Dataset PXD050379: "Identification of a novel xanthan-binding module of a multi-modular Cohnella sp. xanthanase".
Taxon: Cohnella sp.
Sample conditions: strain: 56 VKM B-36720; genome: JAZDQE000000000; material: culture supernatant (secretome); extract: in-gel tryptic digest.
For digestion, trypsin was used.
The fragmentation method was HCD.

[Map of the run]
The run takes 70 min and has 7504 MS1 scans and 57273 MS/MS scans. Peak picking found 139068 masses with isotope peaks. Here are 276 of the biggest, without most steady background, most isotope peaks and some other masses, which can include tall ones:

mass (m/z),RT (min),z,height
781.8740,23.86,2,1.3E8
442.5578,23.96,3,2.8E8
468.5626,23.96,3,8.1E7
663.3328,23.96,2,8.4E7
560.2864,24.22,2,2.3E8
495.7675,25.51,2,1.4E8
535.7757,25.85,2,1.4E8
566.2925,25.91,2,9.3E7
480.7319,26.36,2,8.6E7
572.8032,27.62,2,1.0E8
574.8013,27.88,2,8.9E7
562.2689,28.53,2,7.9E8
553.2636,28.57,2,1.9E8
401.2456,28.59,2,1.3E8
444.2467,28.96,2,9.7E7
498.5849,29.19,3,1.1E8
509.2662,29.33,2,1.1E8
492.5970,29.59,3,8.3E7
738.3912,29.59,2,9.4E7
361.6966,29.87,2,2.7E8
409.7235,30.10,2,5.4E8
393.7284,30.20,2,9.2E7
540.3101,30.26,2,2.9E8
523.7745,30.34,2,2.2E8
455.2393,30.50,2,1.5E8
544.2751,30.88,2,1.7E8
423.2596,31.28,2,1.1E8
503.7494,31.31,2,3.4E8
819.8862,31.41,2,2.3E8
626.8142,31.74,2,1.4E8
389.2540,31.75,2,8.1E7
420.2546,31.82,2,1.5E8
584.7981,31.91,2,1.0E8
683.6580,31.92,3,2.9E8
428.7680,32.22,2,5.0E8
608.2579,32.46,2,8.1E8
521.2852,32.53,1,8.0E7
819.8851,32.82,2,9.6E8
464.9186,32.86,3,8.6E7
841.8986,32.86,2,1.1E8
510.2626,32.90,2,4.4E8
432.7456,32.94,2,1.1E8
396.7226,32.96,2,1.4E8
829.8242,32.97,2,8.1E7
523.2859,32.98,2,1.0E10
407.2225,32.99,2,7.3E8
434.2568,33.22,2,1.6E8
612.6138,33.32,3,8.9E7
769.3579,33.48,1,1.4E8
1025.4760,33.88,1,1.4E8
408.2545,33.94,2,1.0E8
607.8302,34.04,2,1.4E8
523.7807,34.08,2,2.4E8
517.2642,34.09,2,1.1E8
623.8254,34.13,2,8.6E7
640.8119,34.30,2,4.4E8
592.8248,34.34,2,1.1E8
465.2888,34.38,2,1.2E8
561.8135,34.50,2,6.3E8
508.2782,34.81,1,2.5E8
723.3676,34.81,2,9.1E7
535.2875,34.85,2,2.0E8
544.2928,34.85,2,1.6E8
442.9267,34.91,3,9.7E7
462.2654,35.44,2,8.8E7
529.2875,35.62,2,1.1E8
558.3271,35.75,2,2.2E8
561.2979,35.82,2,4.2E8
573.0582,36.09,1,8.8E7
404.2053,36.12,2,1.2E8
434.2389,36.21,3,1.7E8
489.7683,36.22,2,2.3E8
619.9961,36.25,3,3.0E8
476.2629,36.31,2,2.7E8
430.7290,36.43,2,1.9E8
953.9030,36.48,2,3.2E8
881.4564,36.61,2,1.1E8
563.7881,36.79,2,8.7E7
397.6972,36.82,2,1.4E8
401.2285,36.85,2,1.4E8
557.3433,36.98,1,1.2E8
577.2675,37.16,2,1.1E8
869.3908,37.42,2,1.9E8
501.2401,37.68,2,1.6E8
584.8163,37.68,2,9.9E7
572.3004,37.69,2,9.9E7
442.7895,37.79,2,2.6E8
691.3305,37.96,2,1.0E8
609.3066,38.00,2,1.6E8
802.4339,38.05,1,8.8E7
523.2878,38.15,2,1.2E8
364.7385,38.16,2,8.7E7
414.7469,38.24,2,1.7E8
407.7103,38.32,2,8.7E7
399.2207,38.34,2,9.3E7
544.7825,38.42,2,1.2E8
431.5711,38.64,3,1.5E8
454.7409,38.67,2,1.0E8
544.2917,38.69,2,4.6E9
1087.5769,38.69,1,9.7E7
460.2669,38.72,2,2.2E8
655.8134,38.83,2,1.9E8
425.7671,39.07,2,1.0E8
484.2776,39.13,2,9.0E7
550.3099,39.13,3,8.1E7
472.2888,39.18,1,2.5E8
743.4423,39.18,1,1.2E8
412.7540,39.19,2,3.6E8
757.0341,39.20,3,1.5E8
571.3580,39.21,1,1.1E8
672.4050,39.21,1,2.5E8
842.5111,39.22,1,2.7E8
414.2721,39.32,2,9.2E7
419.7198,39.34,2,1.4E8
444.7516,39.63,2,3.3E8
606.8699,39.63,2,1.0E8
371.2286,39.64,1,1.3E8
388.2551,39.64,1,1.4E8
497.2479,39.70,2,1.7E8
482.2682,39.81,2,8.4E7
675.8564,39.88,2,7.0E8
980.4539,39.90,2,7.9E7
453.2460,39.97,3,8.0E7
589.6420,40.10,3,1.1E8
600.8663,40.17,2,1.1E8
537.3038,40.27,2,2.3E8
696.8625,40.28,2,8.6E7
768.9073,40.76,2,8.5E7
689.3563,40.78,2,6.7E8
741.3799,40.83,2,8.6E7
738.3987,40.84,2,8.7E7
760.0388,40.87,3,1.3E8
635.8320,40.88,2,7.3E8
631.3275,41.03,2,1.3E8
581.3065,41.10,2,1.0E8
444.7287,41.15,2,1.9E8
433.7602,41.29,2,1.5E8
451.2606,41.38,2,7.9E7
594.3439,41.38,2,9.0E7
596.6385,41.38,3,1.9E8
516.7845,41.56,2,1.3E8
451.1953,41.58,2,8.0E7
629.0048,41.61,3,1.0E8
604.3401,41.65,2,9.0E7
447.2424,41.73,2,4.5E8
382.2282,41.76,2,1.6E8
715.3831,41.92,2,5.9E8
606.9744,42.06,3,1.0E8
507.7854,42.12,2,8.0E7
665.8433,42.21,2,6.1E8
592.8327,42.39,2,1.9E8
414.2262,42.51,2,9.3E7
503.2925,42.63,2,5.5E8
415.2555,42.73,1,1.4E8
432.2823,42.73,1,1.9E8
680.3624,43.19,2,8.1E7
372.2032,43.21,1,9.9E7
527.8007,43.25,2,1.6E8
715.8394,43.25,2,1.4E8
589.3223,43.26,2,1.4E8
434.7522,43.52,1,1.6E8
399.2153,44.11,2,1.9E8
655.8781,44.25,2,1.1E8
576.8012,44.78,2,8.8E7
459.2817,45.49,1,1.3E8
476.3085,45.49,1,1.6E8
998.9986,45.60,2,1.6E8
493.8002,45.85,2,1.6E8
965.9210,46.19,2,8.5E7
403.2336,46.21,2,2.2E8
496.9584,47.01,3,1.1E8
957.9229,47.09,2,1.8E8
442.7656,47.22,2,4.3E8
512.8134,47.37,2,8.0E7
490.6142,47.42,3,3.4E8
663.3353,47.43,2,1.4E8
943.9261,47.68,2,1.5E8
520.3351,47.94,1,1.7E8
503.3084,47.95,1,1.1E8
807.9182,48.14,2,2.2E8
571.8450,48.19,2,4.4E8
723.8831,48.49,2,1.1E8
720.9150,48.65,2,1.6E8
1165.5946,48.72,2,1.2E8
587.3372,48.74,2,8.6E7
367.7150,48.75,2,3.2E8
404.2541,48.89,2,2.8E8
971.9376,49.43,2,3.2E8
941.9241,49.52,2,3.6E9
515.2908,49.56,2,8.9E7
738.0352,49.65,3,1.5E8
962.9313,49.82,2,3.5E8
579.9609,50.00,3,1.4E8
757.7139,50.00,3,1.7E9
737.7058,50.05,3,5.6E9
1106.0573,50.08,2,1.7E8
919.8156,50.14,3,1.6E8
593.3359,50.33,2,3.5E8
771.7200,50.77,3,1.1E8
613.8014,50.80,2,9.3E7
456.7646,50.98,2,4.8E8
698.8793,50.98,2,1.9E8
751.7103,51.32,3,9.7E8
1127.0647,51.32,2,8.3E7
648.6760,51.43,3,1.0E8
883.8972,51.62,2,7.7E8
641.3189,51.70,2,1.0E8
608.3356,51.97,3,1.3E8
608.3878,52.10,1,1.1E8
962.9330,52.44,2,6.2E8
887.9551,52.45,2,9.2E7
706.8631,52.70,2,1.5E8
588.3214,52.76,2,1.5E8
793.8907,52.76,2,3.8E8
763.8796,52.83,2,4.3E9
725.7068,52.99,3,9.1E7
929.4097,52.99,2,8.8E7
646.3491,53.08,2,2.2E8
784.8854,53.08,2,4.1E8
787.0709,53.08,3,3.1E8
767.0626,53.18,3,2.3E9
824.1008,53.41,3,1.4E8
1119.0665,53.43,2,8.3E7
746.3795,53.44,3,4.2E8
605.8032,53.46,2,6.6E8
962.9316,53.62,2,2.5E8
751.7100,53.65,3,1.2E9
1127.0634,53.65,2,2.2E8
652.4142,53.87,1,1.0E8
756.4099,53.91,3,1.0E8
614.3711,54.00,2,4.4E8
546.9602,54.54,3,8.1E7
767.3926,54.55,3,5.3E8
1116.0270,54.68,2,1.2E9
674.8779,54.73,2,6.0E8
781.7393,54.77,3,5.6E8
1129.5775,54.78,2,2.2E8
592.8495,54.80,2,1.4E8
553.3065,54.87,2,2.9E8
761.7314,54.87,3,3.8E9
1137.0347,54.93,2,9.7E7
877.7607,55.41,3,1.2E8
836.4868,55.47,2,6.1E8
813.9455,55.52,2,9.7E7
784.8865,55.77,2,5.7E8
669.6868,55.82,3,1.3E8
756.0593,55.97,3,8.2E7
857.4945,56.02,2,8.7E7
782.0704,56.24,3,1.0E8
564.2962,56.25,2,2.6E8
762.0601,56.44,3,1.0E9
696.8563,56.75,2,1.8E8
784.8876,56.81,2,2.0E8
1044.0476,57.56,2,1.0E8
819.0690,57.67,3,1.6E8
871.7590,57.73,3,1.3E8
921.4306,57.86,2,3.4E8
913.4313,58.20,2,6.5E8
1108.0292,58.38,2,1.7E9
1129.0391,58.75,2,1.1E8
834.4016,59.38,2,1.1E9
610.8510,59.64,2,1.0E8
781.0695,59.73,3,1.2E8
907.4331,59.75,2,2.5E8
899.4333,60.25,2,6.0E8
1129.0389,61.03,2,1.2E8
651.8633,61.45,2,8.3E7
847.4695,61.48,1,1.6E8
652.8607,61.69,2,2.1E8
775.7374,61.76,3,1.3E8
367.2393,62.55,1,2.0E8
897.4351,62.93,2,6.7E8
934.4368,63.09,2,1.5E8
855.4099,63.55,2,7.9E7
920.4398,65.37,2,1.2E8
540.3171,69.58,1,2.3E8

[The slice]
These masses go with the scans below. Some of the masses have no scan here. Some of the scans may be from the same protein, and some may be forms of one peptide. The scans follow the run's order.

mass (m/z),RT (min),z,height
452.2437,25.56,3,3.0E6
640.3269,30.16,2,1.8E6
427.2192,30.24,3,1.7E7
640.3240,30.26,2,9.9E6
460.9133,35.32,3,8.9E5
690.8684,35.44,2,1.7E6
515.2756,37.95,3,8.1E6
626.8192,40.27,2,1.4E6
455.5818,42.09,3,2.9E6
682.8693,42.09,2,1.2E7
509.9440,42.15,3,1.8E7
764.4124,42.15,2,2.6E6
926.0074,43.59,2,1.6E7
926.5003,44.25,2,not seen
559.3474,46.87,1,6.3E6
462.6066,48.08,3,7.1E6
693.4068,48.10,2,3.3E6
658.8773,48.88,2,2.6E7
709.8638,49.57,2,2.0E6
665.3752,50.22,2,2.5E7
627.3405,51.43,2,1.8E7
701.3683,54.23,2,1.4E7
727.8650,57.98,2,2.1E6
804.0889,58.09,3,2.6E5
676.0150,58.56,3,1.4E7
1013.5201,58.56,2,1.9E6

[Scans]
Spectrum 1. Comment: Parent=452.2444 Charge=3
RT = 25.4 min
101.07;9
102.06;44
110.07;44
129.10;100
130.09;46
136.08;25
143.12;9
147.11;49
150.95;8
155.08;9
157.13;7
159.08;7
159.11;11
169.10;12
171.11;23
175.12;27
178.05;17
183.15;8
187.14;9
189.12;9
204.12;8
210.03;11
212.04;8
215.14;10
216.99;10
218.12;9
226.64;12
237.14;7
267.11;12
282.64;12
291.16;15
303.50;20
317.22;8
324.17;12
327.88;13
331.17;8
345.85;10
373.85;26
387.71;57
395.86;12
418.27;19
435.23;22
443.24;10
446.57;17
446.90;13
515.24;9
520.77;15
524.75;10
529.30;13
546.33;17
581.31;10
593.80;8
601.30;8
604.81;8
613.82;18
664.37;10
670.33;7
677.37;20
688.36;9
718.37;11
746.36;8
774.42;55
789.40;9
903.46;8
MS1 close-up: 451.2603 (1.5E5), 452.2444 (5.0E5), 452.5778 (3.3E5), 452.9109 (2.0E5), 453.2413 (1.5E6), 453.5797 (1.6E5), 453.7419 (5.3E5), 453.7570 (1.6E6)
Peak assignments: 147.11 -> y1 | 317.22 -> y3 | 159.11 -> y3^2 | 418.27 -> y4 | 546.33 -> y5 | 677.37 -> y6 | 774.42 -> y7 | 387.71 -> y7^2 | 903.46 -> y8 | 520.77 -> y9^2 | 613.82 -> y11^2 | 226.64 -> b4^2 | 581.31 -> b5 | 291.16 -> b5^2 | 604.81 -> b11^2 | 129.10 -> y1-18 | 130.09 -> y1-17 | 529.30 -> y5-17 | 435.23 -> b4-17 | 218.12 -> b4-17^2 | 282.64 -> b5-17^2 | 331.17 -> b6-17^2 | 446.57 -> p-17^3 | 143.12 -> internal-GI-28 | 159.08 -> internal-TG | 171.11 -> internal-GI | 237.14 -> internal-VH | 267.11 -> internal-HE | 324.17 -> internal-SVH | 101.07 -> imm Q | 102.06 -> imm E | 110.07 -> imm H
Putative IDs: {"KSVHEPMQTGIK": "99%"}
From: a variant or close relative of ATP synthase subunit alpha (atpA, A0ABT6TVB1, Cohnella hashimotonis)

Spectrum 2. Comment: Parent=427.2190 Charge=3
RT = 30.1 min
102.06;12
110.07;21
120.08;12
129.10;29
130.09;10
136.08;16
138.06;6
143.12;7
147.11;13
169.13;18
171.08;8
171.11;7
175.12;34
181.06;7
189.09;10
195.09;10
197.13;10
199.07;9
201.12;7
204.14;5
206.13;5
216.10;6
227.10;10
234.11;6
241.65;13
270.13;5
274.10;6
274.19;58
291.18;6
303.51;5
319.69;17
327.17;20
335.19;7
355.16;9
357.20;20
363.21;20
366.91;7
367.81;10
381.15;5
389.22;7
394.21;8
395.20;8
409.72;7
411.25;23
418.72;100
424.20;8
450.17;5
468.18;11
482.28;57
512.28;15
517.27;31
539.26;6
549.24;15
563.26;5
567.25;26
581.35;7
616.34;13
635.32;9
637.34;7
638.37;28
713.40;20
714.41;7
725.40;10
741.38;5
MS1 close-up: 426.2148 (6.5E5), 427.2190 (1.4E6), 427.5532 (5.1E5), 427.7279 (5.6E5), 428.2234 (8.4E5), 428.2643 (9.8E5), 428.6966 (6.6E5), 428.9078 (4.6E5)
Peak assignments: 175.12 -> y1 | 274.19 -> y2 | 389.22 -> y3 | 517.27 -> y4 | 616.34 -> y5 | 713.40 -> y6 | 357.20 -> y6^2 | 195.09 -> b2 | 381.15 -> b4 | 468.18 -> b5 | 567.25 -> b6 | 450.17 -> b5-18 | 549.24 -> b6-18 | 539.26 -> a6 | 274.10 -> internal-ADS | 110.07 -> imm H
Putative IDs: {"GHADSVPVQDVR": "99%"}
From: ATP synthase subunit alpha (atpA, A0ABT6TVB1, Cohnella hashimotonis)

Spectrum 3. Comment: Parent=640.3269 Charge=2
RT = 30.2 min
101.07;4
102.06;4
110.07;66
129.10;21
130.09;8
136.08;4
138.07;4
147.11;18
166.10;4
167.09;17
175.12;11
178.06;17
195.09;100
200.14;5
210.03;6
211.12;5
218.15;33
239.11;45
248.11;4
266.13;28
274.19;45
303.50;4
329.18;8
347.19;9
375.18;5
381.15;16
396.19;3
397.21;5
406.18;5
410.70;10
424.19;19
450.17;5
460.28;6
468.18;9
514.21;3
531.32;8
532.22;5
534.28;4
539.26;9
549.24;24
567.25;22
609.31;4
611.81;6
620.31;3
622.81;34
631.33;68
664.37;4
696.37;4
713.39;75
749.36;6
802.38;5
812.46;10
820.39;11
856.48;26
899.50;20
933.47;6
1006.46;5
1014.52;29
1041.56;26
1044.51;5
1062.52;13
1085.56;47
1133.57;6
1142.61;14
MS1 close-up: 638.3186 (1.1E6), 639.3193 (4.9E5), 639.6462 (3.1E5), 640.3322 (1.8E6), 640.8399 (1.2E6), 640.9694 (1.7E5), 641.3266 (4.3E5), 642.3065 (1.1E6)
The same neutral mass as scan 2, at another charge and at about the same time. Recurring here: that scan's b2, b4, b5, b6, y1, y2 and y6.
Peak assignments: 175.12 -> y1 | 274.19 -> y2 | 713.39 -> y6 | 812.46 -> y7 | 899.50 -> y8 | 1014.52 -> y9 | 1085.56 -> y10 | 611.81 -> y11^2 | 195.09 -> b2 | 266.13 -> b3 | 381.15 -> b4 | 468.18 -> b5 | 567.25 -> b6 | 1006.46 -> b10 | 696.37 -> y6-17 | 534.28 -> y10-18^2 | 248.11 -> b3-18 | 450.17 -> b5-18 | 549.24 -> b6-18 | 167.09 -> a2 | 539.26 -> a6 | 101.07 -> imm Q | 110.07 -> imm H
Putative IDs: {"GHADSVPVQDVR": "99%"}
From: ATP synthase subunit alpha (atpA, A0ABT6TVB1, Cohnella hashimotonis)

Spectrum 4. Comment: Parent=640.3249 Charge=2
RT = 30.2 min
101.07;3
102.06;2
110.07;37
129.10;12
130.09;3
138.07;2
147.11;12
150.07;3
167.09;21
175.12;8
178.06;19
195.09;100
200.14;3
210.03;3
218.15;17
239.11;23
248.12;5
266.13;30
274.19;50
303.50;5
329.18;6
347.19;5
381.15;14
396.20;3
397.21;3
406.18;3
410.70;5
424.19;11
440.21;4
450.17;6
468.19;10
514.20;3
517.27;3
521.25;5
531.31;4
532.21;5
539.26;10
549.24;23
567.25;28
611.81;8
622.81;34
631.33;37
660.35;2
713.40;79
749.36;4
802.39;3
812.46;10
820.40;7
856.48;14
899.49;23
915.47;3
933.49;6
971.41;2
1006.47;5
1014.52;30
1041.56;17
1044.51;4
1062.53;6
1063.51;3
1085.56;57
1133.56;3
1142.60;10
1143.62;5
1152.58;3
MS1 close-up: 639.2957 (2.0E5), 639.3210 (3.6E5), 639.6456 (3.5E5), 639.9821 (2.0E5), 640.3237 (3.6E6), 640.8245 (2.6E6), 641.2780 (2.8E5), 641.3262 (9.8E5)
The same neutral mass as scan 2, in a different charge state and at about the same time. The peaks in common include that scan's b2, b4, b5, b6, y1, y2, y4 and y6.
Peak assignments: 175.12 -> y1 | 274.19 -> y2 | 517.27 -> y4 | 713.40 -> y6 | 812.46 -> y7 | 899.49 -> y8 | 1014.52 -> y9 | 1085.56 -> y10 | 611.81 -> y11^2 | 195.09 -> b2 | 266.13 -> b3 | 381.15 -> b4 | 468.19 -> b5 | 567.25 -> b6 | 1006.47 -> b10 | 248.12 -> b3-18 | 450.17 -> b5-18 | 549.24 -> b6-18 | 167.09 -> a2 | 539.26 -> a6 | 101.07 -> imm Q | 110.07 -> imm H
Putative IDs: {"GHADSVPVQDVR": "99%"}
From: ATP synthase subunit alpha (atpA, A0ABT6TVB1, Cohnella hashimotonis)

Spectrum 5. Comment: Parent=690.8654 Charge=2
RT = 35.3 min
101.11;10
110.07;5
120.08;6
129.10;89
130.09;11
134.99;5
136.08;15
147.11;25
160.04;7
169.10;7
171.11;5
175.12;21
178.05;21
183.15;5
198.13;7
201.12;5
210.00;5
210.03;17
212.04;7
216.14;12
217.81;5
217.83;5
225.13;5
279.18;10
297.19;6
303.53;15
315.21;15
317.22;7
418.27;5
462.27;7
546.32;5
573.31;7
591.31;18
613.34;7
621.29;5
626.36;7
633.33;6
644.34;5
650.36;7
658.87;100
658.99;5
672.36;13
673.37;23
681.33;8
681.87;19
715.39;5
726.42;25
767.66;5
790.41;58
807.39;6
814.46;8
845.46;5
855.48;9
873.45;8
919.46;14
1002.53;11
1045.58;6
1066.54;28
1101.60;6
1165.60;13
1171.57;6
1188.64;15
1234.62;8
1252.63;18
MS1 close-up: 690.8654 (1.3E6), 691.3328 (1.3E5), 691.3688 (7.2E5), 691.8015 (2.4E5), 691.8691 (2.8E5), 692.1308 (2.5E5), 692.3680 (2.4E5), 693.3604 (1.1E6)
Peak assignments: 147.11 -> y1 | 317.22 -> y3 | 418.27 -> y4 | 546.32 -> y5 | 790.41 -> y7 | 919.46 -> y8 | 1066.54 -> y9 | 1165.60 -> y10 | 1252.63 -> y11 | 216.14 -> b2 | 315.21 -> b3 | 462.27 -> b4 | 591.31 -> b5 | 1234.62 -> b11 | 129.10 -> y1-18 | 130.09 -> y1-17 | 726.42 -> y7-64 | 1002.53 -> y9-64 | 1101.60 -> y10-64 | 198.13 -> b2-18 | 297.19 -> b3-18 | 573.31 -> b5-18 | 101.11 -> a1 | 658.87 -> p-64^2 | 681.87 -> p-18^2 | 120.08 -> imm F
Putative IDs: {"KSVFEPM[Oxidation]QTGIK": "99%"}
From: ATP synthase subunit alpha (atpA, A0ABT6TVB1, Cohnella hashimotonis)

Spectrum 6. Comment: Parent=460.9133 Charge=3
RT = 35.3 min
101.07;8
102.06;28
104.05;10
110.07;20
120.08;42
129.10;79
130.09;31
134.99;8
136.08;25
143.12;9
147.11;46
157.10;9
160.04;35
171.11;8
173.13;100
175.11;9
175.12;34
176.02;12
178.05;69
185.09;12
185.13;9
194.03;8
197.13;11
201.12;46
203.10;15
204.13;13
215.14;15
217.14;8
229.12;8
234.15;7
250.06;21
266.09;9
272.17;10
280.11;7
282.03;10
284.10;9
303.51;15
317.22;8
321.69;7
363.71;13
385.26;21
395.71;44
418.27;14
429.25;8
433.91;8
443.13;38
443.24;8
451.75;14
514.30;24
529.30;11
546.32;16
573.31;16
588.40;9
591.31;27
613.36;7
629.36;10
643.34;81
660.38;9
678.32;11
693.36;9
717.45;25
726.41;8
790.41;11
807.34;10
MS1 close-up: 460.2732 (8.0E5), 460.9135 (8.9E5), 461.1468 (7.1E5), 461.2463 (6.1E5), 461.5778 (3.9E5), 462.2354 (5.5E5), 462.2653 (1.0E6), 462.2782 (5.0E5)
Same neutral mass as scan 5, in a different charge state and at about the same time. The peaks in common include scan 5's b5, y1, y3, y4, y5 and y7.
Peak assignments: 147.11 -> y1 | 317.22 -> y3 | 418.27 -> y4 | 546.32 -> y5 | 693.36 -> y6 | 790.41 -> y7 | 395.71 -> y7^2 | 591.31 -> b5 | 129.10 -> y1-18 | 130.09 -> y1-17 | 201.12 -> y4-17^2 | 529.30 -> y5-17 | 629.36 -> y6-64 | 726.41 -> y7-64 | 363.71 -> y7-64^2 | 573.31 -> b5-18 | 101.07 -> imm Q | 102.06 -> imm E | 104.05 -> imm M | 120.08 -> imm F
Putative IDs: {"KSVFEPM[Oxidation]QTGIK": "99%"}
From: ATP synthase subunit alpha (atpA, A0ABT6TVB1, Cohnella hashimotonis)

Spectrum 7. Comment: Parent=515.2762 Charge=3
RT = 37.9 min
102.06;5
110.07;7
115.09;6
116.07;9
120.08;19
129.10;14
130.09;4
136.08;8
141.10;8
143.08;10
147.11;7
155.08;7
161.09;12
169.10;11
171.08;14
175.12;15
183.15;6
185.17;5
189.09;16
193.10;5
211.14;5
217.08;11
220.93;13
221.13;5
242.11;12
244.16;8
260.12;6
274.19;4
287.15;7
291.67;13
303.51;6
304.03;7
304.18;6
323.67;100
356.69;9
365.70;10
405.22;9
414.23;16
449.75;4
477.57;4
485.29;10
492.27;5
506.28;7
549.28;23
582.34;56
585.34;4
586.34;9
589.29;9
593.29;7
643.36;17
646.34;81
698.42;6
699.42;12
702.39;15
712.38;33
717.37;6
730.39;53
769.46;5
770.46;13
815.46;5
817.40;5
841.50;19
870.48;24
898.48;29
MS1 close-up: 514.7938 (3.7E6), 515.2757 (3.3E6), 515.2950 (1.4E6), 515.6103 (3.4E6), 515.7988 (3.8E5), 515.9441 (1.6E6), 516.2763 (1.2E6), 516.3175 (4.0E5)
Peak assignments: 175.12 -> y1 | 492.27 -> y4 | 549.28 -> y5 | 646.34 -> y6 | 323.67 -> y6^2 | 717.37 -> y7 | 304.18 -> b2 | 643.36 -> b5 | 730.39 -> b6 | 365.70 -> b6^2 | 414.23 -> b7^2 | 898.48 -> b8 | 449.75 -> b8^2 | 485.29 -> y5-64 | 582.34 -> y6-64 | 291.67 -> y6-64^2 | 287.15 -> b2-17 | 712.38 -> b6-18 | 356.69 -> b6-18^2 | 405.22 -> b7-18^2 | 870.48 -> a8 | 141.10 -> internal-PA-28 | 155.08 -> internal-PG | 169.10 -> internal-PA | 183.15 -> internal-PI-28 | 189.09 -> internal-ES-28 | 211.14 -> internal-PI | 217.08 -> internal-ES | 102.06 -> imm E | 120.08 -> imm F
Putative IDs: {"FRPIESPAPGVM[Oxidation]AR": "99%"}
From: ATP synthase subunit alpha (atpA, A0ABT6TVB1, Cohnella hashimotonis)

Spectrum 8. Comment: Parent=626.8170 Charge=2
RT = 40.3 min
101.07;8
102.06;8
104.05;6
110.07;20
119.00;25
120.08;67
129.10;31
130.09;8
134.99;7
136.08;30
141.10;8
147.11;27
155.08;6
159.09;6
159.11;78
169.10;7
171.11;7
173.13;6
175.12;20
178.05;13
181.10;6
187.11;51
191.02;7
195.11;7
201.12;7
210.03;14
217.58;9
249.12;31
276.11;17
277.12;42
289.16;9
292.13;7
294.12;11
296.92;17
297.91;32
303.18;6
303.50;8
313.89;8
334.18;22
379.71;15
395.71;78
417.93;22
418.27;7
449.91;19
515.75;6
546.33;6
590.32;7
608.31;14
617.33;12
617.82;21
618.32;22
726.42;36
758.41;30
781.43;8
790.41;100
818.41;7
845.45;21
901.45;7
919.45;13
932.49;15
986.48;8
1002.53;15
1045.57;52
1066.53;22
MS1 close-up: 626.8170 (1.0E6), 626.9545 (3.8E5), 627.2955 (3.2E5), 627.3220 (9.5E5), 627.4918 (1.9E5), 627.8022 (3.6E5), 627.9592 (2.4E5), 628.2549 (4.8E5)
Relative to scan 5, the neutral mass is about 128.10 Da lighter. Shared peaks include that scan's y1, y4, y5, y7 and y9. Shifted by that mass: that scan's b3 to 187.11 (b2 here), b4 to 334.18 (b3 here).
Peak assignments: 147.11 -> y1 | 418.27 -> y4 | 546.33 -> y5 | 790.41 -> y7 | 395.71 -> y7^2 | 1066.53 -> y9 | 187.11 -> b2 | 334.18 -> b3 | 129.10 -> y1-18 | 130.09 -> y1-17 | 726.42 -> y7-64 | 901.45 -> y8-18 | 1002.53 -> y9-64 | 169.10 -> b2-18 | 159.11 -> a2 | 171.11 -> internal-GI | 249.12 -> internal-FE-28 | 277.12 -> internal-FE | 101.07 -> imm Q | 102.06 -> imm E | 104.05 -> imm M | 120.08 -> imm F
Putative IDs: {"SVFEPM[Oxidation]QTGIK": "99%"}
From: ATP synthase subunit alpha (atpA, A0ABT6TVB1, Cohnella hashimotonis)

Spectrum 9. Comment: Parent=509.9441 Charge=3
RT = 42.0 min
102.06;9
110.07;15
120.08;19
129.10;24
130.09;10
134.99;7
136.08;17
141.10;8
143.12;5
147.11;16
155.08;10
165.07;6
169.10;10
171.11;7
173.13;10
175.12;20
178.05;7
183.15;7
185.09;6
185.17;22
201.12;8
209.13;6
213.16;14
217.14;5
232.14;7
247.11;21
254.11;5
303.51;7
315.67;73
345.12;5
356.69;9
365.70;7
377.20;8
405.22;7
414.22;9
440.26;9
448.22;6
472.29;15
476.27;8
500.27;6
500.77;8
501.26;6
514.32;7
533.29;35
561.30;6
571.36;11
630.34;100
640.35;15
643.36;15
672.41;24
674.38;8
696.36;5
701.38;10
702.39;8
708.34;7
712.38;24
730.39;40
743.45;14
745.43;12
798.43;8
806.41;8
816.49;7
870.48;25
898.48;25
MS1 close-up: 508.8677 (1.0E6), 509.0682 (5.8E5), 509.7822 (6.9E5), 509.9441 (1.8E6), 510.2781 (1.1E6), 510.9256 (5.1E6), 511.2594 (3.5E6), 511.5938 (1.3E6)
Compared with scan 7, the neutral mass is about 16.00 Da lighter. Recurring here: that scan's b5, b6, b6^2, b7^2, b8 and y1. Moved by the same mass, divided by the ion's charge: that scan's y4 to 476.27, y5 to 533.29, y6 to 630.34, y6^2 to 315.67, y7 to 701.38.
Peak assignments: 175.12 -> y1 | 377.20 -> y3 | 476.27 -> y4 | 533.29 -> y5 | 630.34 -> y6 | 315.67 -> y6^2 | 701.38 -> y7 | 798.43 -> y8 | 514.32 -> b4 | 643.36 -> b5 | 730.39 -> b6 | 365.70 -> b6^2 | 414.22 -> b7^2 | 898.48 -> b8 | 712.38 -> b6-18 | 356.69 -> b6-18^2 | 405.22 -> b7-18^2 | 702.39 -> a6 | 870.48 -> a8 | 141.10 -> internal-PA-28 | 155.08 -> internal-PG | 169.10 -> internal-PA | 185.09 -> internal-SP | 102.06 -> imm E | 120.08 -> imm F
Putative IDs: {"FRPIESPAPGVMAR": "99%"}
From: ATP synthase subunit alpha (atpA, A0ABT6TVB1, Cohnella hashimotonis)

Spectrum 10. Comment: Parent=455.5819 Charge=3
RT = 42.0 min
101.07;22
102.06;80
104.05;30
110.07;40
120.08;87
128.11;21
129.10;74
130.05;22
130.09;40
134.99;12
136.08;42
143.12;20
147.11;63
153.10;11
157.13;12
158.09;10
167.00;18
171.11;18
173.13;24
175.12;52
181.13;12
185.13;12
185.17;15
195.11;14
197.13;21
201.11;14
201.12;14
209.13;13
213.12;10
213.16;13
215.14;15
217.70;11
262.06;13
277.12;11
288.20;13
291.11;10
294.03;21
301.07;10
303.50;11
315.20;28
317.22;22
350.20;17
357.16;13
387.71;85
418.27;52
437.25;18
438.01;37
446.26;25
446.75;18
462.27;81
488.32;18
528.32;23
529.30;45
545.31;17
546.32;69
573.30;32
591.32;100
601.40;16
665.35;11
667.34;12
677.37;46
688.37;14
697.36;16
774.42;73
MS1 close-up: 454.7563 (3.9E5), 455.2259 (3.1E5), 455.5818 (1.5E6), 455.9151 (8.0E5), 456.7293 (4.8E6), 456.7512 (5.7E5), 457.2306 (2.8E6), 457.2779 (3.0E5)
Relative to scan 5, this peptide measures about 15.99 Da lighter. The peaks in common include scan 5's b3, b4, b5, y1, y3, y4 and y5. Moved by the same mass: scan 5's y7 to 774.42.
Peak assignments: 147.11 -> y1 | 317.22 -> y3 | 418.27 -> y4 | 546.32 -> y5 | 677.37 -> y6 | 774.42 -> y7 | 387.71 -> y7^2 | 315.20 -> b3 | 462.27 -> b4 | 591.32 -> b5 | 688.37 -> b6 | 129.10 -> y1-18 | 130.09 -> y1-17 | 201.12 -> y4-17^2 | 528.32 -> y5-18 | 529.30 -> y5-17 | 573.30 -> b5-18 | 143.12 -> internal-GI-28 | 171.11 -> internal-GI | 277.12 -> internal-FE | 357.16 -> internal-PMQ | 101.07 -> imm Q | 102.06 -> imm E | 104.05 -> imm M | 120.08 -> imm F
Putative IDs: {"KSVFEPMQTGIK": "99%"}
From: ATP synthase subunit alpha (atpA, A0ABT6TVB1, Cohnella hashimotonis)

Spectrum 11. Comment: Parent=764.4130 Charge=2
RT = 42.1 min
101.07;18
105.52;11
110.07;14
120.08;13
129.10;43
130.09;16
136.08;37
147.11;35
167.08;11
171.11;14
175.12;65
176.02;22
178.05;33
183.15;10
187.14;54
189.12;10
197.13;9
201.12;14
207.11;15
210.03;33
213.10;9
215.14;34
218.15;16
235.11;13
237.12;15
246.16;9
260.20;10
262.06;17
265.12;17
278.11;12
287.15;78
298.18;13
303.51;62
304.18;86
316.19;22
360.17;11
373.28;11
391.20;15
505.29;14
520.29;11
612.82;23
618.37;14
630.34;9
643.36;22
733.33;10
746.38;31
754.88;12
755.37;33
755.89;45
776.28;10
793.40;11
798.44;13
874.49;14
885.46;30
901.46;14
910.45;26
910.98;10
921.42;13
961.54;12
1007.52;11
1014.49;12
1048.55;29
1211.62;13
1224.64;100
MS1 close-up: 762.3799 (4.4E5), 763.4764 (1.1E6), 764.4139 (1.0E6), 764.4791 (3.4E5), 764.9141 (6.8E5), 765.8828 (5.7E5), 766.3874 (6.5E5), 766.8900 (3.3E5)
Same neutral mass as scan 9, in a different charge state and at about the same time. Recurring here: scan 9's b5, y1, y6 and y8.
Peak assignments: 175.12 -> y1 | 246.16 -> y2 | 630.34 -> y6 | 798.44 -> y8 | 885.46 -> y9 | 1224.64 -> y12 | 612.82 -> y12^2 | 304.18 -> b2 | 643.36 -> b5 | 360.17 -> y3-17 | 287.15 -> b2-17 | 755.89 -> p-17^2 | 120.08 -> imm F
Putative IDs: {"FRPIESPAPGVMAR": "99%"}
From: ATP synthase subunit alpha (atpA, A0ABT6TVB1, Cohnella hashimotonis)

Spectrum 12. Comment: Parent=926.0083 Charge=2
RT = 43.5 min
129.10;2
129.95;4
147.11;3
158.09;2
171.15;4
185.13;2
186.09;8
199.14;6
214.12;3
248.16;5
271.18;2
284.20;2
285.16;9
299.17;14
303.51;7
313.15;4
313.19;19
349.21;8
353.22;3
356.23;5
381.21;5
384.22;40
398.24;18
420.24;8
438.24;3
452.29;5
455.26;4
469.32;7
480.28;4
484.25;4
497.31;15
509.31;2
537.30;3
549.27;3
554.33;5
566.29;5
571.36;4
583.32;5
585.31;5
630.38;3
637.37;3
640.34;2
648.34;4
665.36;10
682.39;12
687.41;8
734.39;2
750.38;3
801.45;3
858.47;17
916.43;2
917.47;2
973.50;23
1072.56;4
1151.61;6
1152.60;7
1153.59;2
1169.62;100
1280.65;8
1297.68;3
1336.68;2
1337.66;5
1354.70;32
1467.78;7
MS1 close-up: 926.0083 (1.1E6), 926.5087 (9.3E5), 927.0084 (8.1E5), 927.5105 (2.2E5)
Peak assignments: 147.11 -> y1 | 248.16 -> y2 | 349.21 -> y3 | 420.24 -> y4 | 630.38 -> y6 | 687.41 -> y7 | 801.45 -> y8 | 858.47 -> y9 | 973.50 -> y10 | 1072.56 -> y11 | 1169.62 -> y12 | 585.31 -> y12^2 | 1297.68 -> y13 | 1354.70 -> y14 | 1467.78 -> y15 | 734.39 -> y15^2 | 199.14 -> b2 | 313.19 -> b3 | 384.22 -> b4 | 497.31 -> b5 | 554.33 -> b6 | 682.39 -> b7 | 129.10 -> y1-18 | 1151.61 -> y12-18 | 1280.65 -> y13-17 | 640.34 -> y13-18^2 | 1336.68 -> y14-18 | 1337.66 -> y14-17 | 480.28 -> b5-17 | 537.30 -> b6-17 | 665.36 -> b7-17 | 171.15 -> a2 | 469.32 -> a5 | 158.09 -> internal-NA-28 | 185.13 -> internal-AL | 186.09 -> internal-NA | 214.12 -> internal-VN | 285.16 -> internal-VNA | 299.17 -> internal-NAL | 398.24 -> internal-VNAL
Putative IDs: {"VVNALGQPVDGNGPIATTK": "99%"}
From: ATP synthase subunit alpha (atpA, A0ABT6TVB1, Cohnella hashimotonis)

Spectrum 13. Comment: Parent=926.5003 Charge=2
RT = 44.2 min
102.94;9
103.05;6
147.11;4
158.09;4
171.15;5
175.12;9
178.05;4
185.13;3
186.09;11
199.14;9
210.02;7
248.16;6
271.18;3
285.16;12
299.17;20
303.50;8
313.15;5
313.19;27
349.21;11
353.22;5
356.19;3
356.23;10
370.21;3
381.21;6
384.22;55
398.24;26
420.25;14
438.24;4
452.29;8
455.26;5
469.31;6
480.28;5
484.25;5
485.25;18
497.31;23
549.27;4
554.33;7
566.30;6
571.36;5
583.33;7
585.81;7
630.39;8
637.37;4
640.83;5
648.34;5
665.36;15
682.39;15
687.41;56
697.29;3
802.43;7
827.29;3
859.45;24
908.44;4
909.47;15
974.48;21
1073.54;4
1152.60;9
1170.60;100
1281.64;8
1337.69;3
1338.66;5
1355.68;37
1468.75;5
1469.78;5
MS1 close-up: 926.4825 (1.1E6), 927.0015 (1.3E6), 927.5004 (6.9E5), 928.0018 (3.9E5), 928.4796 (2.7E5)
Compared with scan 12, the neutral mass is about 0.98 Da heavier. The peaks in common include scan 12's b6, b7, y1, y2, y3, y4, y6 and y7. Shifted by that mass: that scan's y8 to 802.43, y9 to 859.45, y10 to 974.48, y11 to 1073.54, y12 to 1170.60.
Peak assignments: 147.11 -> y1 | 248.16 -> y2 | 349.21 -> y3 | 420.25 -> y4 | 630.39 -> y6 | 687.41 -> y7 | 802.43 -> y8 | 859.45 -> y9 | 974.48 -> y10 | 1073.54 -> y11 | 1170.60 -> y12 | 585.81 -> y12^2 | 1355.68 -> y14 | 199.14 -> b2 | 313.19 -> b3 | 384.22 -> b4 | 497.31 -> b5 | 554.33 -> b6 | 682.39 -> b7 | 1152.60 -> y12-18 | 1281.64 -> y13-17 | 640.83 -> y13-18^2 | 1338.66 -> y14-17 | 480.28 -> b5-17 | 665.36 -> b7-17 | 171.15 -> a2 | 356.23 -> a4 | 469.31 -> a5 | 158.09 -> internal-NA-28 | 185.13 -> internal-AL | 186.09 -> internal-NA | 285.16 -> internal-VNA | 299.17 -> internal-NAL | 370.21 -> internal-ALGQ | 398.24 -> internal-VNAL
Putative IDs: {"VVNALGQPVDGN[Deamidated]GPIATTK": "99%"}
From: ATP synthase subunit alpha (atpA, A0ABT6TVB1, Cohnella hashimotonis)

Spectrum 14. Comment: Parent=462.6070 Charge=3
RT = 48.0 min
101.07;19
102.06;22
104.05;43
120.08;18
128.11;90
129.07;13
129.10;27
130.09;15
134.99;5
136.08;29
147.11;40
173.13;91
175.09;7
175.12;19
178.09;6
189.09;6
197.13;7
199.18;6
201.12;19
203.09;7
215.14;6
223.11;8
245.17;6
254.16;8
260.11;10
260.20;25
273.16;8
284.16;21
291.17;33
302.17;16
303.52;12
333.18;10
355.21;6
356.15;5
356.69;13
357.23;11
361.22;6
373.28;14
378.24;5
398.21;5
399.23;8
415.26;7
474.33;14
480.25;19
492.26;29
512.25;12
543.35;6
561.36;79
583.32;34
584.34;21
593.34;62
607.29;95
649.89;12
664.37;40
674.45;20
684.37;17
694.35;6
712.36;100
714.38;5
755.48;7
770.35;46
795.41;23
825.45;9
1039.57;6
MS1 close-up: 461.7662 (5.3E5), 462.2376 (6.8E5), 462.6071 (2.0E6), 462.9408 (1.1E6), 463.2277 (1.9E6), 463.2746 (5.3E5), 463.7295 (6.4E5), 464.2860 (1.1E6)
Peak assignments: 147.11 -> y1 | 260.20 -> y2 | 373.28 -> y3 | 474.33 -> y4 | 561.36 -> y5 | 674.45 -> y6 | 593.34 -> y10^2 | 649.89 -> y11^2 | 201.12 -> b2 | 357.23 -> b3 | 583.32 -> b5 | 712.36 -> b6 | 356.69 -> b6^2 | 825.45 -> b7 | 129.10 -> y1-18 | 130.09 -> y1-17 | 543.35 -> y5-18 | 584.34 -> y10-18^2 | 694.35 -> b6-18 | 173.13 -> a2 | 684.37 -> a6 | 189.09 -> internal-ST | 197.13 -> internal-TL-18 | 215.14 -> internal-TL | 254.16 -> internal-RP | 284.16 -> internal-IST-18 | 302.17 -> internal-IST | 356.15 -> internal-PEE | 415.26 -> internal-ISTL | 512.25 -> internal-RPEE | 102.06 -> imm E
Putative IDs: {"SIRPEEISTLIK": "99%"}
From: ATP synthase subunit alpha (atpA, A0ABT6TVB1, Cohnella hashimotonis)

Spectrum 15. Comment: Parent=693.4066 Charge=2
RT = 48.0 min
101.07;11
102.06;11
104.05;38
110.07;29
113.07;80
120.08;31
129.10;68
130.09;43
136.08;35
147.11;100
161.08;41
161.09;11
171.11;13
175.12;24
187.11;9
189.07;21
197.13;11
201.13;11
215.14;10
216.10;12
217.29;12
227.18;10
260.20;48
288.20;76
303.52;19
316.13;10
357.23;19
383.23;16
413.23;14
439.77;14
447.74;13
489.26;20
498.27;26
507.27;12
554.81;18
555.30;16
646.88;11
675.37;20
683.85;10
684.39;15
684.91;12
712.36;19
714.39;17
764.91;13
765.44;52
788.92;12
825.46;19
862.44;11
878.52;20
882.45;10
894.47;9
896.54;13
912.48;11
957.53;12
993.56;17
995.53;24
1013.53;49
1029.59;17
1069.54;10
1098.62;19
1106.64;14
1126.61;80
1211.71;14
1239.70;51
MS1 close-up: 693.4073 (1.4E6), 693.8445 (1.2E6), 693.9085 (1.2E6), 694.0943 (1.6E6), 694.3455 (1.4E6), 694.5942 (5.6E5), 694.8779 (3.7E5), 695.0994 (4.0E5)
Same neutral mass as scan 14, at another charge and at about the same time. Shared peaks include scan 14's b2, b3, b6, y1 and y2.
Peak assignments: 147.11 -> y1 | 260.20 -> y2 | 1029.59 -> y9 | 201.13 -> b2 | 357.23 -> b3 | 712.36 -> b6 | 413.23 -> b7^2 | 912.48 -> b8 | 1013.53 -> b9 | 507.27 -> b9^2 | 1126.61 -> b10 | 1239.70 -> b11 | 129.10 -> y1-18 | 130.09 -> y1-17 | 894.47 -> b8-18 | 447.74 -> b8-18^2 | 995.53 -> b9-18 | 498.27 -> b9-18^2 | 554.81 -> b10-18^2 | 555.30 -> b10-17^2 | 1098.62 -> a10 | 1211.71 -> a11 | 684.39 -> p-18^2 | 102.06 -> imm E
Putative IDs: {"SIRPEEISTLIK": "99%"}
From: ATP synthase subunit alpha (atpA, A0ABT6TVB1, Cohnella hashimotonis)

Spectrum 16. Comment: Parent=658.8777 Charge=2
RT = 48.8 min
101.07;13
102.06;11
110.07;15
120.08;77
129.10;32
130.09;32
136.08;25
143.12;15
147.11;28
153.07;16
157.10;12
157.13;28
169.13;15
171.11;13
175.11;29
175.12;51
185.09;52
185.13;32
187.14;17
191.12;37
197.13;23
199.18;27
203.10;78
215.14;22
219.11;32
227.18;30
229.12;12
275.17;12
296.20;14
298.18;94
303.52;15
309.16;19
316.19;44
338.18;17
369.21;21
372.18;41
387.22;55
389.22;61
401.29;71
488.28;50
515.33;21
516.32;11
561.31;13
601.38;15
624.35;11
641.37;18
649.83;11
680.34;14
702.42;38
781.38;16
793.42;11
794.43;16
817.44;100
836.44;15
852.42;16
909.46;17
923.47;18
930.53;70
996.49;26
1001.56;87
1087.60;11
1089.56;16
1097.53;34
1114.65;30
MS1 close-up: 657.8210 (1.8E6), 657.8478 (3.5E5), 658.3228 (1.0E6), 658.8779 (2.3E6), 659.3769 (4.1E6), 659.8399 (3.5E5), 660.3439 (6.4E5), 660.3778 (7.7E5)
Peak assignments: 147.11 -> y1 | 275.17 -> y2 | 389.22 -> y3 | 488.28 -> y4 | 702.42 -> y6 | 817.44 -> y7 | 930.53 -> y8 | 1001.56 -> y9 | 1114.65 -> y10 | 203.10 -> b2 | 316.19 -> b3 | 387.22 -> b4 | 129.10 -> y1-18 | 130.09 -> y1-17 | 185.09 -> b2-18 | 298.18 -> b3-18 | 369.21 -> b4-18 | 175.11 -> a2 | 157.13 -> internal-IA-28 | 185.13 -> internal-IA | 187.14 -> internal-TI-28 | 197.13 -> internal-TI-18 | 215.14 -> internal-TI | 229.12 -> internal-ID | 101.07 -> imm Q
Putative IDs: {"TTIAIDTIVNQK": "99%"}
From: ATP synthase subunit alpha (atpA, A0ABT6TVB1, Cohnella hashimotonis)

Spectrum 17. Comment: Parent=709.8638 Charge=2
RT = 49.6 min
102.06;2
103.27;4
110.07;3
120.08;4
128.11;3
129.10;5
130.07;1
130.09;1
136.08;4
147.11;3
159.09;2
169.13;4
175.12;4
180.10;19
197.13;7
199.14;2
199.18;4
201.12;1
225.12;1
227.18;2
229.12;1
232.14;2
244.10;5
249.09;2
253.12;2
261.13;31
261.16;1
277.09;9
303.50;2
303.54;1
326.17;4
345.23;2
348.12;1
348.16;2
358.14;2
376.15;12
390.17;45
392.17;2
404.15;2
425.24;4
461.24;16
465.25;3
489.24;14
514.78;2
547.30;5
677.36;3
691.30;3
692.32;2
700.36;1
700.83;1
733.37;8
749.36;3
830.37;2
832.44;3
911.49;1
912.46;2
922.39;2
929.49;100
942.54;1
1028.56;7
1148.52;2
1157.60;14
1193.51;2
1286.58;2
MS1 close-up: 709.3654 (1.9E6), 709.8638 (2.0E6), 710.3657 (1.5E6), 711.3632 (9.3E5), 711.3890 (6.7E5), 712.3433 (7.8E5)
Peak assignments: 175.12 -> y1 | 232.14 -> y2 | 345.23 -> y3 | 547.30 -> y5 | 733.37 -> y7 | 832.44 -> y8 | 929.49 -> y9 | 465.25 -> y9^2 | 1028.56 -> y10 | 514.78 -> y10^2 | 1157.60 -> y11 | 261.13 -> b2 | 390.17 -> b3 | 489.24 -> b4 | 912.46 -> y9-17 | 197.13 -> b2-64 | 326.17 -> b3-64 | 425.24 -> b4-64 | 461.24 -> a4 | 700.36 -> p-18^2 | 201.12 -> internal-EV-28 | 229.12 -> internal-EV | 249.09 -> internal-M[Oxidation]E-28 | 277.09 -> internal-M[Oxidation]E | 358.14 -> internal-M[Oxidation]EV-18 | 376.15 -> internal-M[Oxidation]EV | 102.06 -> imm E
Putative IDs: {"IM[Oxidation]EVPVGEAMLGR picked at isotope +1": "99%"}
From: ATP synthase subunit alpha (atpA, A0ABT6TVB1, Cohnella hashimotonis)

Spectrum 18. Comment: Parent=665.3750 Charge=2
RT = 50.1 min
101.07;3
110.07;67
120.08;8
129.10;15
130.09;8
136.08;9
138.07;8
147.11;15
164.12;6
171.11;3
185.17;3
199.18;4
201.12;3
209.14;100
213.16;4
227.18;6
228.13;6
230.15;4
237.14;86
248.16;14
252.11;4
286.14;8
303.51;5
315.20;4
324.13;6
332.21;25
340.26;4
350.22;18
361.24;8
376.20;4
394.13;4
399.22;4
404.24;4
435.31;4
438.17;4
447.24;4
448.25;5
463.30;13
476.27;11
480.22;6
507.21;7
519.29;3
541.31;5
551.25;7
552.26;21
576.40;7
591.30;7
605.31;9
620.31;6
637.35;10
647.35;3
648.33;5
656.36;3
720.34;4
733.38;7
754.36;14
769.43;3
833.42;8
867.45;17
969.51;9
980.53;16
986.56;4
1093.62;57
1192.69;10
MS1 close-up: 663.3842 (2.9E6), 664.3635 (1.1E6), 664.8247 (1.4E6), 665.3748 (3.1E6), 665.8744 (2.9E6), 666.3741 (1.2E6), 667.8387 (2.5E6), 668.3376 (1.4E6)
Peak assignments: 147.11 -> y1 | 248.16 -> y2 | 361.24 -> y3 | 476.27 -> y4 | 591.30 -> y5 | 754.36 -> y6 | 867.45 -> y7 | 980.53 -> y8 | 1093.62 -> y9 | 1192.69 -> y10 | 237.14 -> b2 | 350.22 -> b3 | 463.30 -> b4 | 969.51 -> b8 | 129.10 -> y1-18 | 130.09 -> y1-17 | 230.15 -> y2-18 | 332.21 -> b3-18 | 209.14 -> a2 | 435.31 -> a4 | 185.17 -> internal-VL-28 | 199.18 -> internal-LI-28 | 213.16 -> internal-VL | 227.18 -> internal-LI | 340.26 -> internal-LII | 394.13 -> internal-YDD | 507.21 -> internal-IYDD | 110.07 -> imm H | 136.08 -> imm Y
Putative IDs: {"HVLIIYDDLTK": "99%"}
From: ATP synthase subunit alpha (atpA, A0ABT6TVB1, Cohnella hashimotonis)

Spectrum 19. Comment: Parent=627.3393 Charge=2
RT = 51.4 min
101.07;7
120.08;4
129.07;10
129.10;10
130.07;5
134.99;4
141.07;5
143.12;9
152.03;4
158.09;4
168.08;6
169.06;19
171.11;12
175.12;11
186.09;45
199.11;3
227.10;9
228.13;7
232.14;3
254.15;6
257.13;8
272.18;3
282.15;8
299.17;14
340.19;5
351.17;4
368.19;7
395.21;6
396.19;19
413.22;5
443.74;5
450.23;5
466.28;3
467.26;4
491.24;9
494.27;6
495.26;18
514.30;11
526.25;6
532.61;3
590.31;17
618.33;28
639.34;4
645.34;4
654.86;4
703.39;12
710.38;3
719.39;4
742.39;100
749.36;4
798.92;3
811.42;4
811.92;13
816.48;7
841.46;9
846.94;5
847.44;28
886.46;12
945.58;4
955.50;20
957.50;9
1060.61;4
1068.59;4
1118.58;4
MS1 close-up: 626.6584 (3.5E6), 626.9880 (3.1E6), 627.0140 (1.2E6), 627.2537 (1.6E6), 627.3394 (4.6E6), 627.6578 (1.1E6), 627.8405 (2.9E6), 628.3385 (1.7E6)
Peak assignments: 175.12 -> y1 | 514.30 -> y4 | 645.34 -> y5 | 742.39 -> y6 | 841.46 -> y7 | 955.50 -> y8 | 1068.59 -> y9 | 186.09 -> b2 | 299.17 -> b3 | 413.22 -> b4 | 168.08 -> b2-18 | 169.06 -> b2-17 | 282.15 -> b3-17 | 395.21 -> b4-18 | 396.19 -> b4-17 | 494.27 -> b5-18 | 495.26 -> b5-17 | 101.07 -> a1 | 158.09 -> a2 | 618.33 -> p-18^2 | 143.12 -> internal-GI-28 | 171.11 -> internal-GI | 228.13 -> internal-IN | 340.19 -> internal-PLE
Putative IDs: {"QGINVPMPLER": "99%"}
From: ATP synthase subunit alpha (atpA, A0ABT6TVB1, Cohnella hashimotonis)

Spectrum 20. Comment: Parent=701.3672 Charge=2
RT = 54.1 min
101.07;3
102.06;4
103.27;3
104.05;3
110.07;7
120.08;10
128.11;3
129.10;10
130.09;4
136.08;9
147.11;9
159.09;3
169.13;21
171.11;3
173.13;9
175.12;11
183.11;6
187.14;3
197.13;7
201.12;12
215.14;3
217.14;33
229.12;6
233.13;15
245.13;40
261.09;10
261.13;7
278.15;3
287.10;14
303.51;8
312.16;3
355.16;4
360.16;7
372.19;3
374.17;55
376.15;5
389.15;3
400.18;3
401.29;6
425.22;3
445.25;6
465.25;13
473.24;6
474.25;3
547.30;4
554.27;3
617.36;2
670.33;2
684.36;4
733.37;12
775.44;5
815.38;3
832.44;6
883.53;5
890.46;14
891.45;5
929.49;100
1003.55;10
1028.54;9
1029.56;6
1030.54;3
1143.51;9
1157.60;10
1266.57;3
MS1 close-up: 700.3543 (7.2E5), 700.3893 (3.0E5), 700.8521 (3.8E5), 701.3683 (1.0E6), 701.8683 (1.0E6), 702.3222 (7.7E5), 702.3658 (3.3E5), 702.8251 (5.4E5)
Peak assignments: 175.12 -> y1 | 547.30 -> y5 | 733.37 -> y7 | 832.44 -> y8 | 929.49 -> y9 | 465.25 -> y9^2 | 1157.60 -> y11 | 245.13 -> b2 | 374.17 -> b3 | 473.24 -> b4 | 217.14 -> a2 | 445.25 -> a4 | 169.13 -> internal-VP-28 | 171.11 -> internal-LG | 197.13 -> internal-VP | 201.12 -> internal-EV-28 | 229.12 -> internal-EV | 261.09 -> internal-ME | 360.16 -> internal-MEV | 389.15 -> internal-GEAM | 102.06 -> imm E | 104.05 -> imm M
Putative IDs: {"IMEVPVGEAMLGR": "99%"}
From: ATP synthase subunit alpha (atpA, A0ABT6TVB1, Cohnella hashimotonis)

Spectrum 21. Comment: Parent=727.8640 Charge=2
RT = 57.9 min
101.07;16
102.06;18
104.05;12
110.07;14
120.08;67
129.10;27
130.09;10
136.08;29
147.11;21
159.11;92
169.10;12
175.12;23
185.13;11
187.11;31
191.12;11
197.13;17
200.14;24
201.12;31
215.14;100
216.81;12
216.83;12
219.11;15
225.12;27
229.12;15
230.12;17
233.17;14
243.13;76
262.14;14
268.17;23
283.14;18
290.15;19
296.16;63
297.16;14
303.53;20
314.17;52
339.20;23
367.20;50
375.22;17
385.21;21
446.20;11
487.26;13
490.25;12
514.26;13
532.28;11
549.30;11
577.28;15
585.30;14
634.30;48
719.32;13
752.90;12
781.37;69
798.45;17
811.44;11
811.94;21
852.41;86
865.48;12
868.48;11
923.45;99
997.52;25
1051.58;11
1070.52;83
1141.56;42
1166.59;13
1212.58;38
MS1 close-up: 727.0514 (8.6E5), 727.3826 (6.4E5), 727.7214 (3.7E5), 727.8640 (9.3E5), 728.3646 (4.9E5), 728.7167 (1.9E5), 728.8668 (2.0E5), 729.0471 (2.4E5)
Peak assignments: 147.11 -> y1 | 262.14 -> y2 | 375.22 -> y3 | 490.25 -> y4 | 577.28 -> y5 | 634.30 -> y6 | 781.37 -> y7 | 852.41 -> y8 | 923.45 -> y9 | 1070.52 -> y10 | 1141.56 -> y11 | 1212.58 -> y12 | 243.13 -> b2 | 314.17 -> b3 | 385.21 -> b4 | 532.28 -> b5 | 129.10 -> y1-18 | 130.09 -> y1-17 | 225.12 -> b2-18 | 296.16 -> b3-18 | 367.20 -> b4-18 | 514.26 -> b5-18 | 585.30 -> b6-18 | 102.06 -> a1 | 215.14 -> a2 | 185.13 -> internal-LA | 191.12 -> internal-AF-28 | 201.12 -> internal-DL-28 | 219.11 -> internal-AF | 229.12 -> internal-DL | 290.15 -> internal-AAF | 120.08 -> imm F
Putative IDs: {"ELAAFAAFGSDLDK": "99%"}
From: ATP synthase subunit alpha (atpA, A0ABT6TVB1, Cohnella hashimotonis)

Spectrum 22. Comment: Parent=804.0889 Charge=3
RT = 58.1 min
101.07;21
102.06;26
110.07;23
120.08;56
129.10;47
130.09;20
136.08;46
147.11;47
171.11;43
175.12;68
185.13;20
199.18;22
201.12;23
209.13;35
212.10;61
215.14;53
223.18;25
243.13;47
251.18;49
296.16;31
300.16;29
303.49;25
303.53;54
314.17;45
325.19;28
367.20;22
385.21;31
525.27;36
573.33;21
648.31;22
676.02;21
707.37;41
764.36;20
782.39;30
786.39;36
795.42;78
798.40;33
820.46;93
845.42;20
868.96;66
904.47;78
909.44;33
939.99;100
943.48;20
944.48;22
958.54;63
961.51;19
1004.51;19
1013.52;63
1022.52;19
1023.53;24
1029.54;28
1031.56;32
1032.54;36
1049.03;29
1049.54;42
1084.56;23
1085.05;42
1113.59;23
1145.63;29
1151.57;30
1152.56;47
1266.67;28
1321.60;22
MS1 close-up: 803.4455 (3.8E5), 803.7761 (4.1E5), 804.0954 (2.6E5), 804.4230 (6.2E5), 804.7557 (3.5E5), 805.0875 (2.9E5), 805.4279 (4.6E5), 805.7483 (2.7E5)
Relative to scan 21, the neutral mass is about 955.53 Da heavier. Shared peaks include that scan's b2, b3 and b4.
Peak assignments: 175.12 -> y1 | 795.42 -> y14^2 | 868.96 -> y15^2 | 904.47 -> y16^2 | 939.99 -> y17^2 | 1013.52 -> y18^2 | 1049.03 -> y19^2 | 1084.56 -> y20^2 | 243.13 -> b2 | 314.17 -> b3 | 385.21 -> b4 | 1004.51 -> b19^2 | 296.16 -> b3-18 | 367.20 -> b4-18 | 102.06 -> a1 | 215.14 -> a2 | 798.40 -> p-17^3 | 101.07 -> imm Q | 120.08 -> imm F | 1049.54 -> y19^2 13C | 1085.05 -> y20^2 13C
Putative IDs: {"ELAAFAAFGSDLDKVTQSRLDR": "90%"}
From: ATP synthase subunit alpha (atpA, A0ABT6TVB1, Cohnella hashimotonis)
Another precursor seems to contribute: IHEVLDIPNLIEIQQQSYQK [z=3] - 147.11 -> y1 | 525.27 -> y4 | 707.37 -> b6 | 820.46 -> b7 | 909.44 -> y7 | 1022.52 -> y8 | 1031.56 -> b9 | 1151.57 -> y9

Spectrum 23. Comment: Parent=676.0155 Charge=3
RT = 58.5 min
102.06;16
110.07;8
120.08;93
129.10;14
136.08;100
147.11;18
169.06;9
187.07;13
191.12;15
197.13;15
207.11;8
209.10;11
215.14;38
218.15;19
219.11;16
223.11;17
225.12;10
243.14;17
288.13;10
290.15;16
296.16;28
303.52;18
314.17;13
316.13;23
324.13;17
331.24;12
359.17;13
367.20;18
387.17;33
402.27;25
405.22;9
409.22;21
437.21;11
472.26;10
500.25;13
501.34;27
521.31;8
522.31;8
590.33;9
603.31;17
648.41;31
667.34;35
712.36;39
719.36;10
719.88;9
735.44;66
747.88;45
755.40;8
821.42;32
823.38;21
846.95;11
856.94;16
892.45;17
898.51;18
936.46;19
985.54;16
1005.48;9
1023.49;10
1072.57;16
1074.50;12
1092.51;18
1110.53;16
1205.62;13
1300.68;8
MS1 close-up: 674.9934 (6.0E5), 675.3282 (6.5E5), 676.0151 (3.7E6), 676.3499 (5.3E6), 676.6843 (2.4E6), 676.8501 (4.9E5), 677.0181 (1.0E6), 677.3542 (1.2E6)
Against scan 22, the neutral mass is about 384.22 Da lighter. Recurring here: scan 22's b2 and b3. Shifted by that mass, divided by the ion's charge: scan 22's y16^2 to 712.36 (y13^2 here), y17^2 to 747.88 (y14^2 here), y19^2 to 856.94 (y16^2 here), y20^2 to 892.45 (y17^2 here).
Peak assignments: 590.33 -> y5 | 1205.62 -> y11 | 712.36 -> y13^2 | 747.88 -> y14^2 | 856.94 -> y16^2 | 892.45 -> y17^2 | 243.14 -> b2 | 314.17 -> b3 | 603.31 -> b6 | 821.42 -> b8 | 225.12 -> b2-18 | 296.16 -> b3-18 | 367.20 -> b4-18 | 102.06 -> a1 | 215.14 -> a2 | 290.15 -> internal-AAF | 120.08 -> imm F
Putative IDs: {"ELAAFAAFGSDLDKVTQSR": "90%"}
From: ATP synthase subunit alpha (atpA, A0ABT6TVB1, Cohnella hashimotonis)

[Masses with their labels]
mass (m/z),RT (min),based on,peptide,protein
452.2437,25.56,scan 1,KSVHEPMQTGIK,a variant or close relative of atpA
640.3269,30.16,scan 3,GHADSVPVQDVR,atpA
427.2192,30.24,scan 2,GHADSVPVQDVR,atpA
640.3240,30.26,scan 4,GHADSVPVQDVR,atpA
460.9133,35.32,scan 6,KSVFEPM[Oxidation]QTGIK,atpA
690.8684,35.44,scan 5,KSVFEPM[Oxidation]QTGIK,atpA
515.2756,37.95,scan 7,FRPIESPAPGVM[Oxidation]AR,atpA
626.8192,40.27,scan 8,SVFEPM[Oxidation]QTGIK,atpA
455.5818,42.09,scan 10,KSVFEPMQTGIK,atpA
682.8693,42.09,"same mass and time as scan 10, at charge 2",KSVFEPMQTGIK,atpA
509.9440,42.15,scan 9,FRPIESPAPGVMAR,atpA
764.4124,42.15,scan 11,FRPIESPAPGVMAR,atpA
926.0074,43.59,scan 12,VVNALGQPVDGNGPIATTK,atpA
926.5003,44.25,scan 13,VVNALGQPVDGN[Deamidated]GPIATTK,atpA
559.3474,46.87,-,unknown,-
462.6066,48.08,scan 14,SIRPEEISTLIK,atpA
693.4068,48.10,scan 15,SIRPEEISTLIK,atpA
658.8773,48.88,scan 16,TTIAIDTIVNQK,atpA
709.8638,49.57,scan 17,IM[Oxidation]EVPVGEAMLGR picked at isotope +1,atpA
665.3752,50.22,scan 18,HVLIIYDDLTK,atpA
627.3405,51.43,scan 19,QGINVPMPLER,atpA
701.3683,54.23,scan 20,IMEVPVGEAMLGR,atpA
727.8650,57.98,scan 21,ELAAFAAFGSDLDK,atpA
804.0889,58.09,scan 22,ELAAFAAFGSDLDKVTQSRLDR,atpA
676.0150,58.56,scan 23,ELAAFAAFGSDLDKVTQSR,atpA
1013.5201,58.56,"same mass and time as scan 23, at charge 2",ELAAFAAFGSDLDKVTQSR,atpA

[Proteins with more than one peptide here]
- Scans 1, 2, 3, 4, 5, 6, 7, 8, 9, 10, 11, 12, 13, 14, 15, 16, 17, 18, 19, 20, 21, 22 and 23: 14 peptides of ATP synthase subunit alpha (atpA, A0ABT6TVB1, Cohnella hashimotonis) or of its close relatives.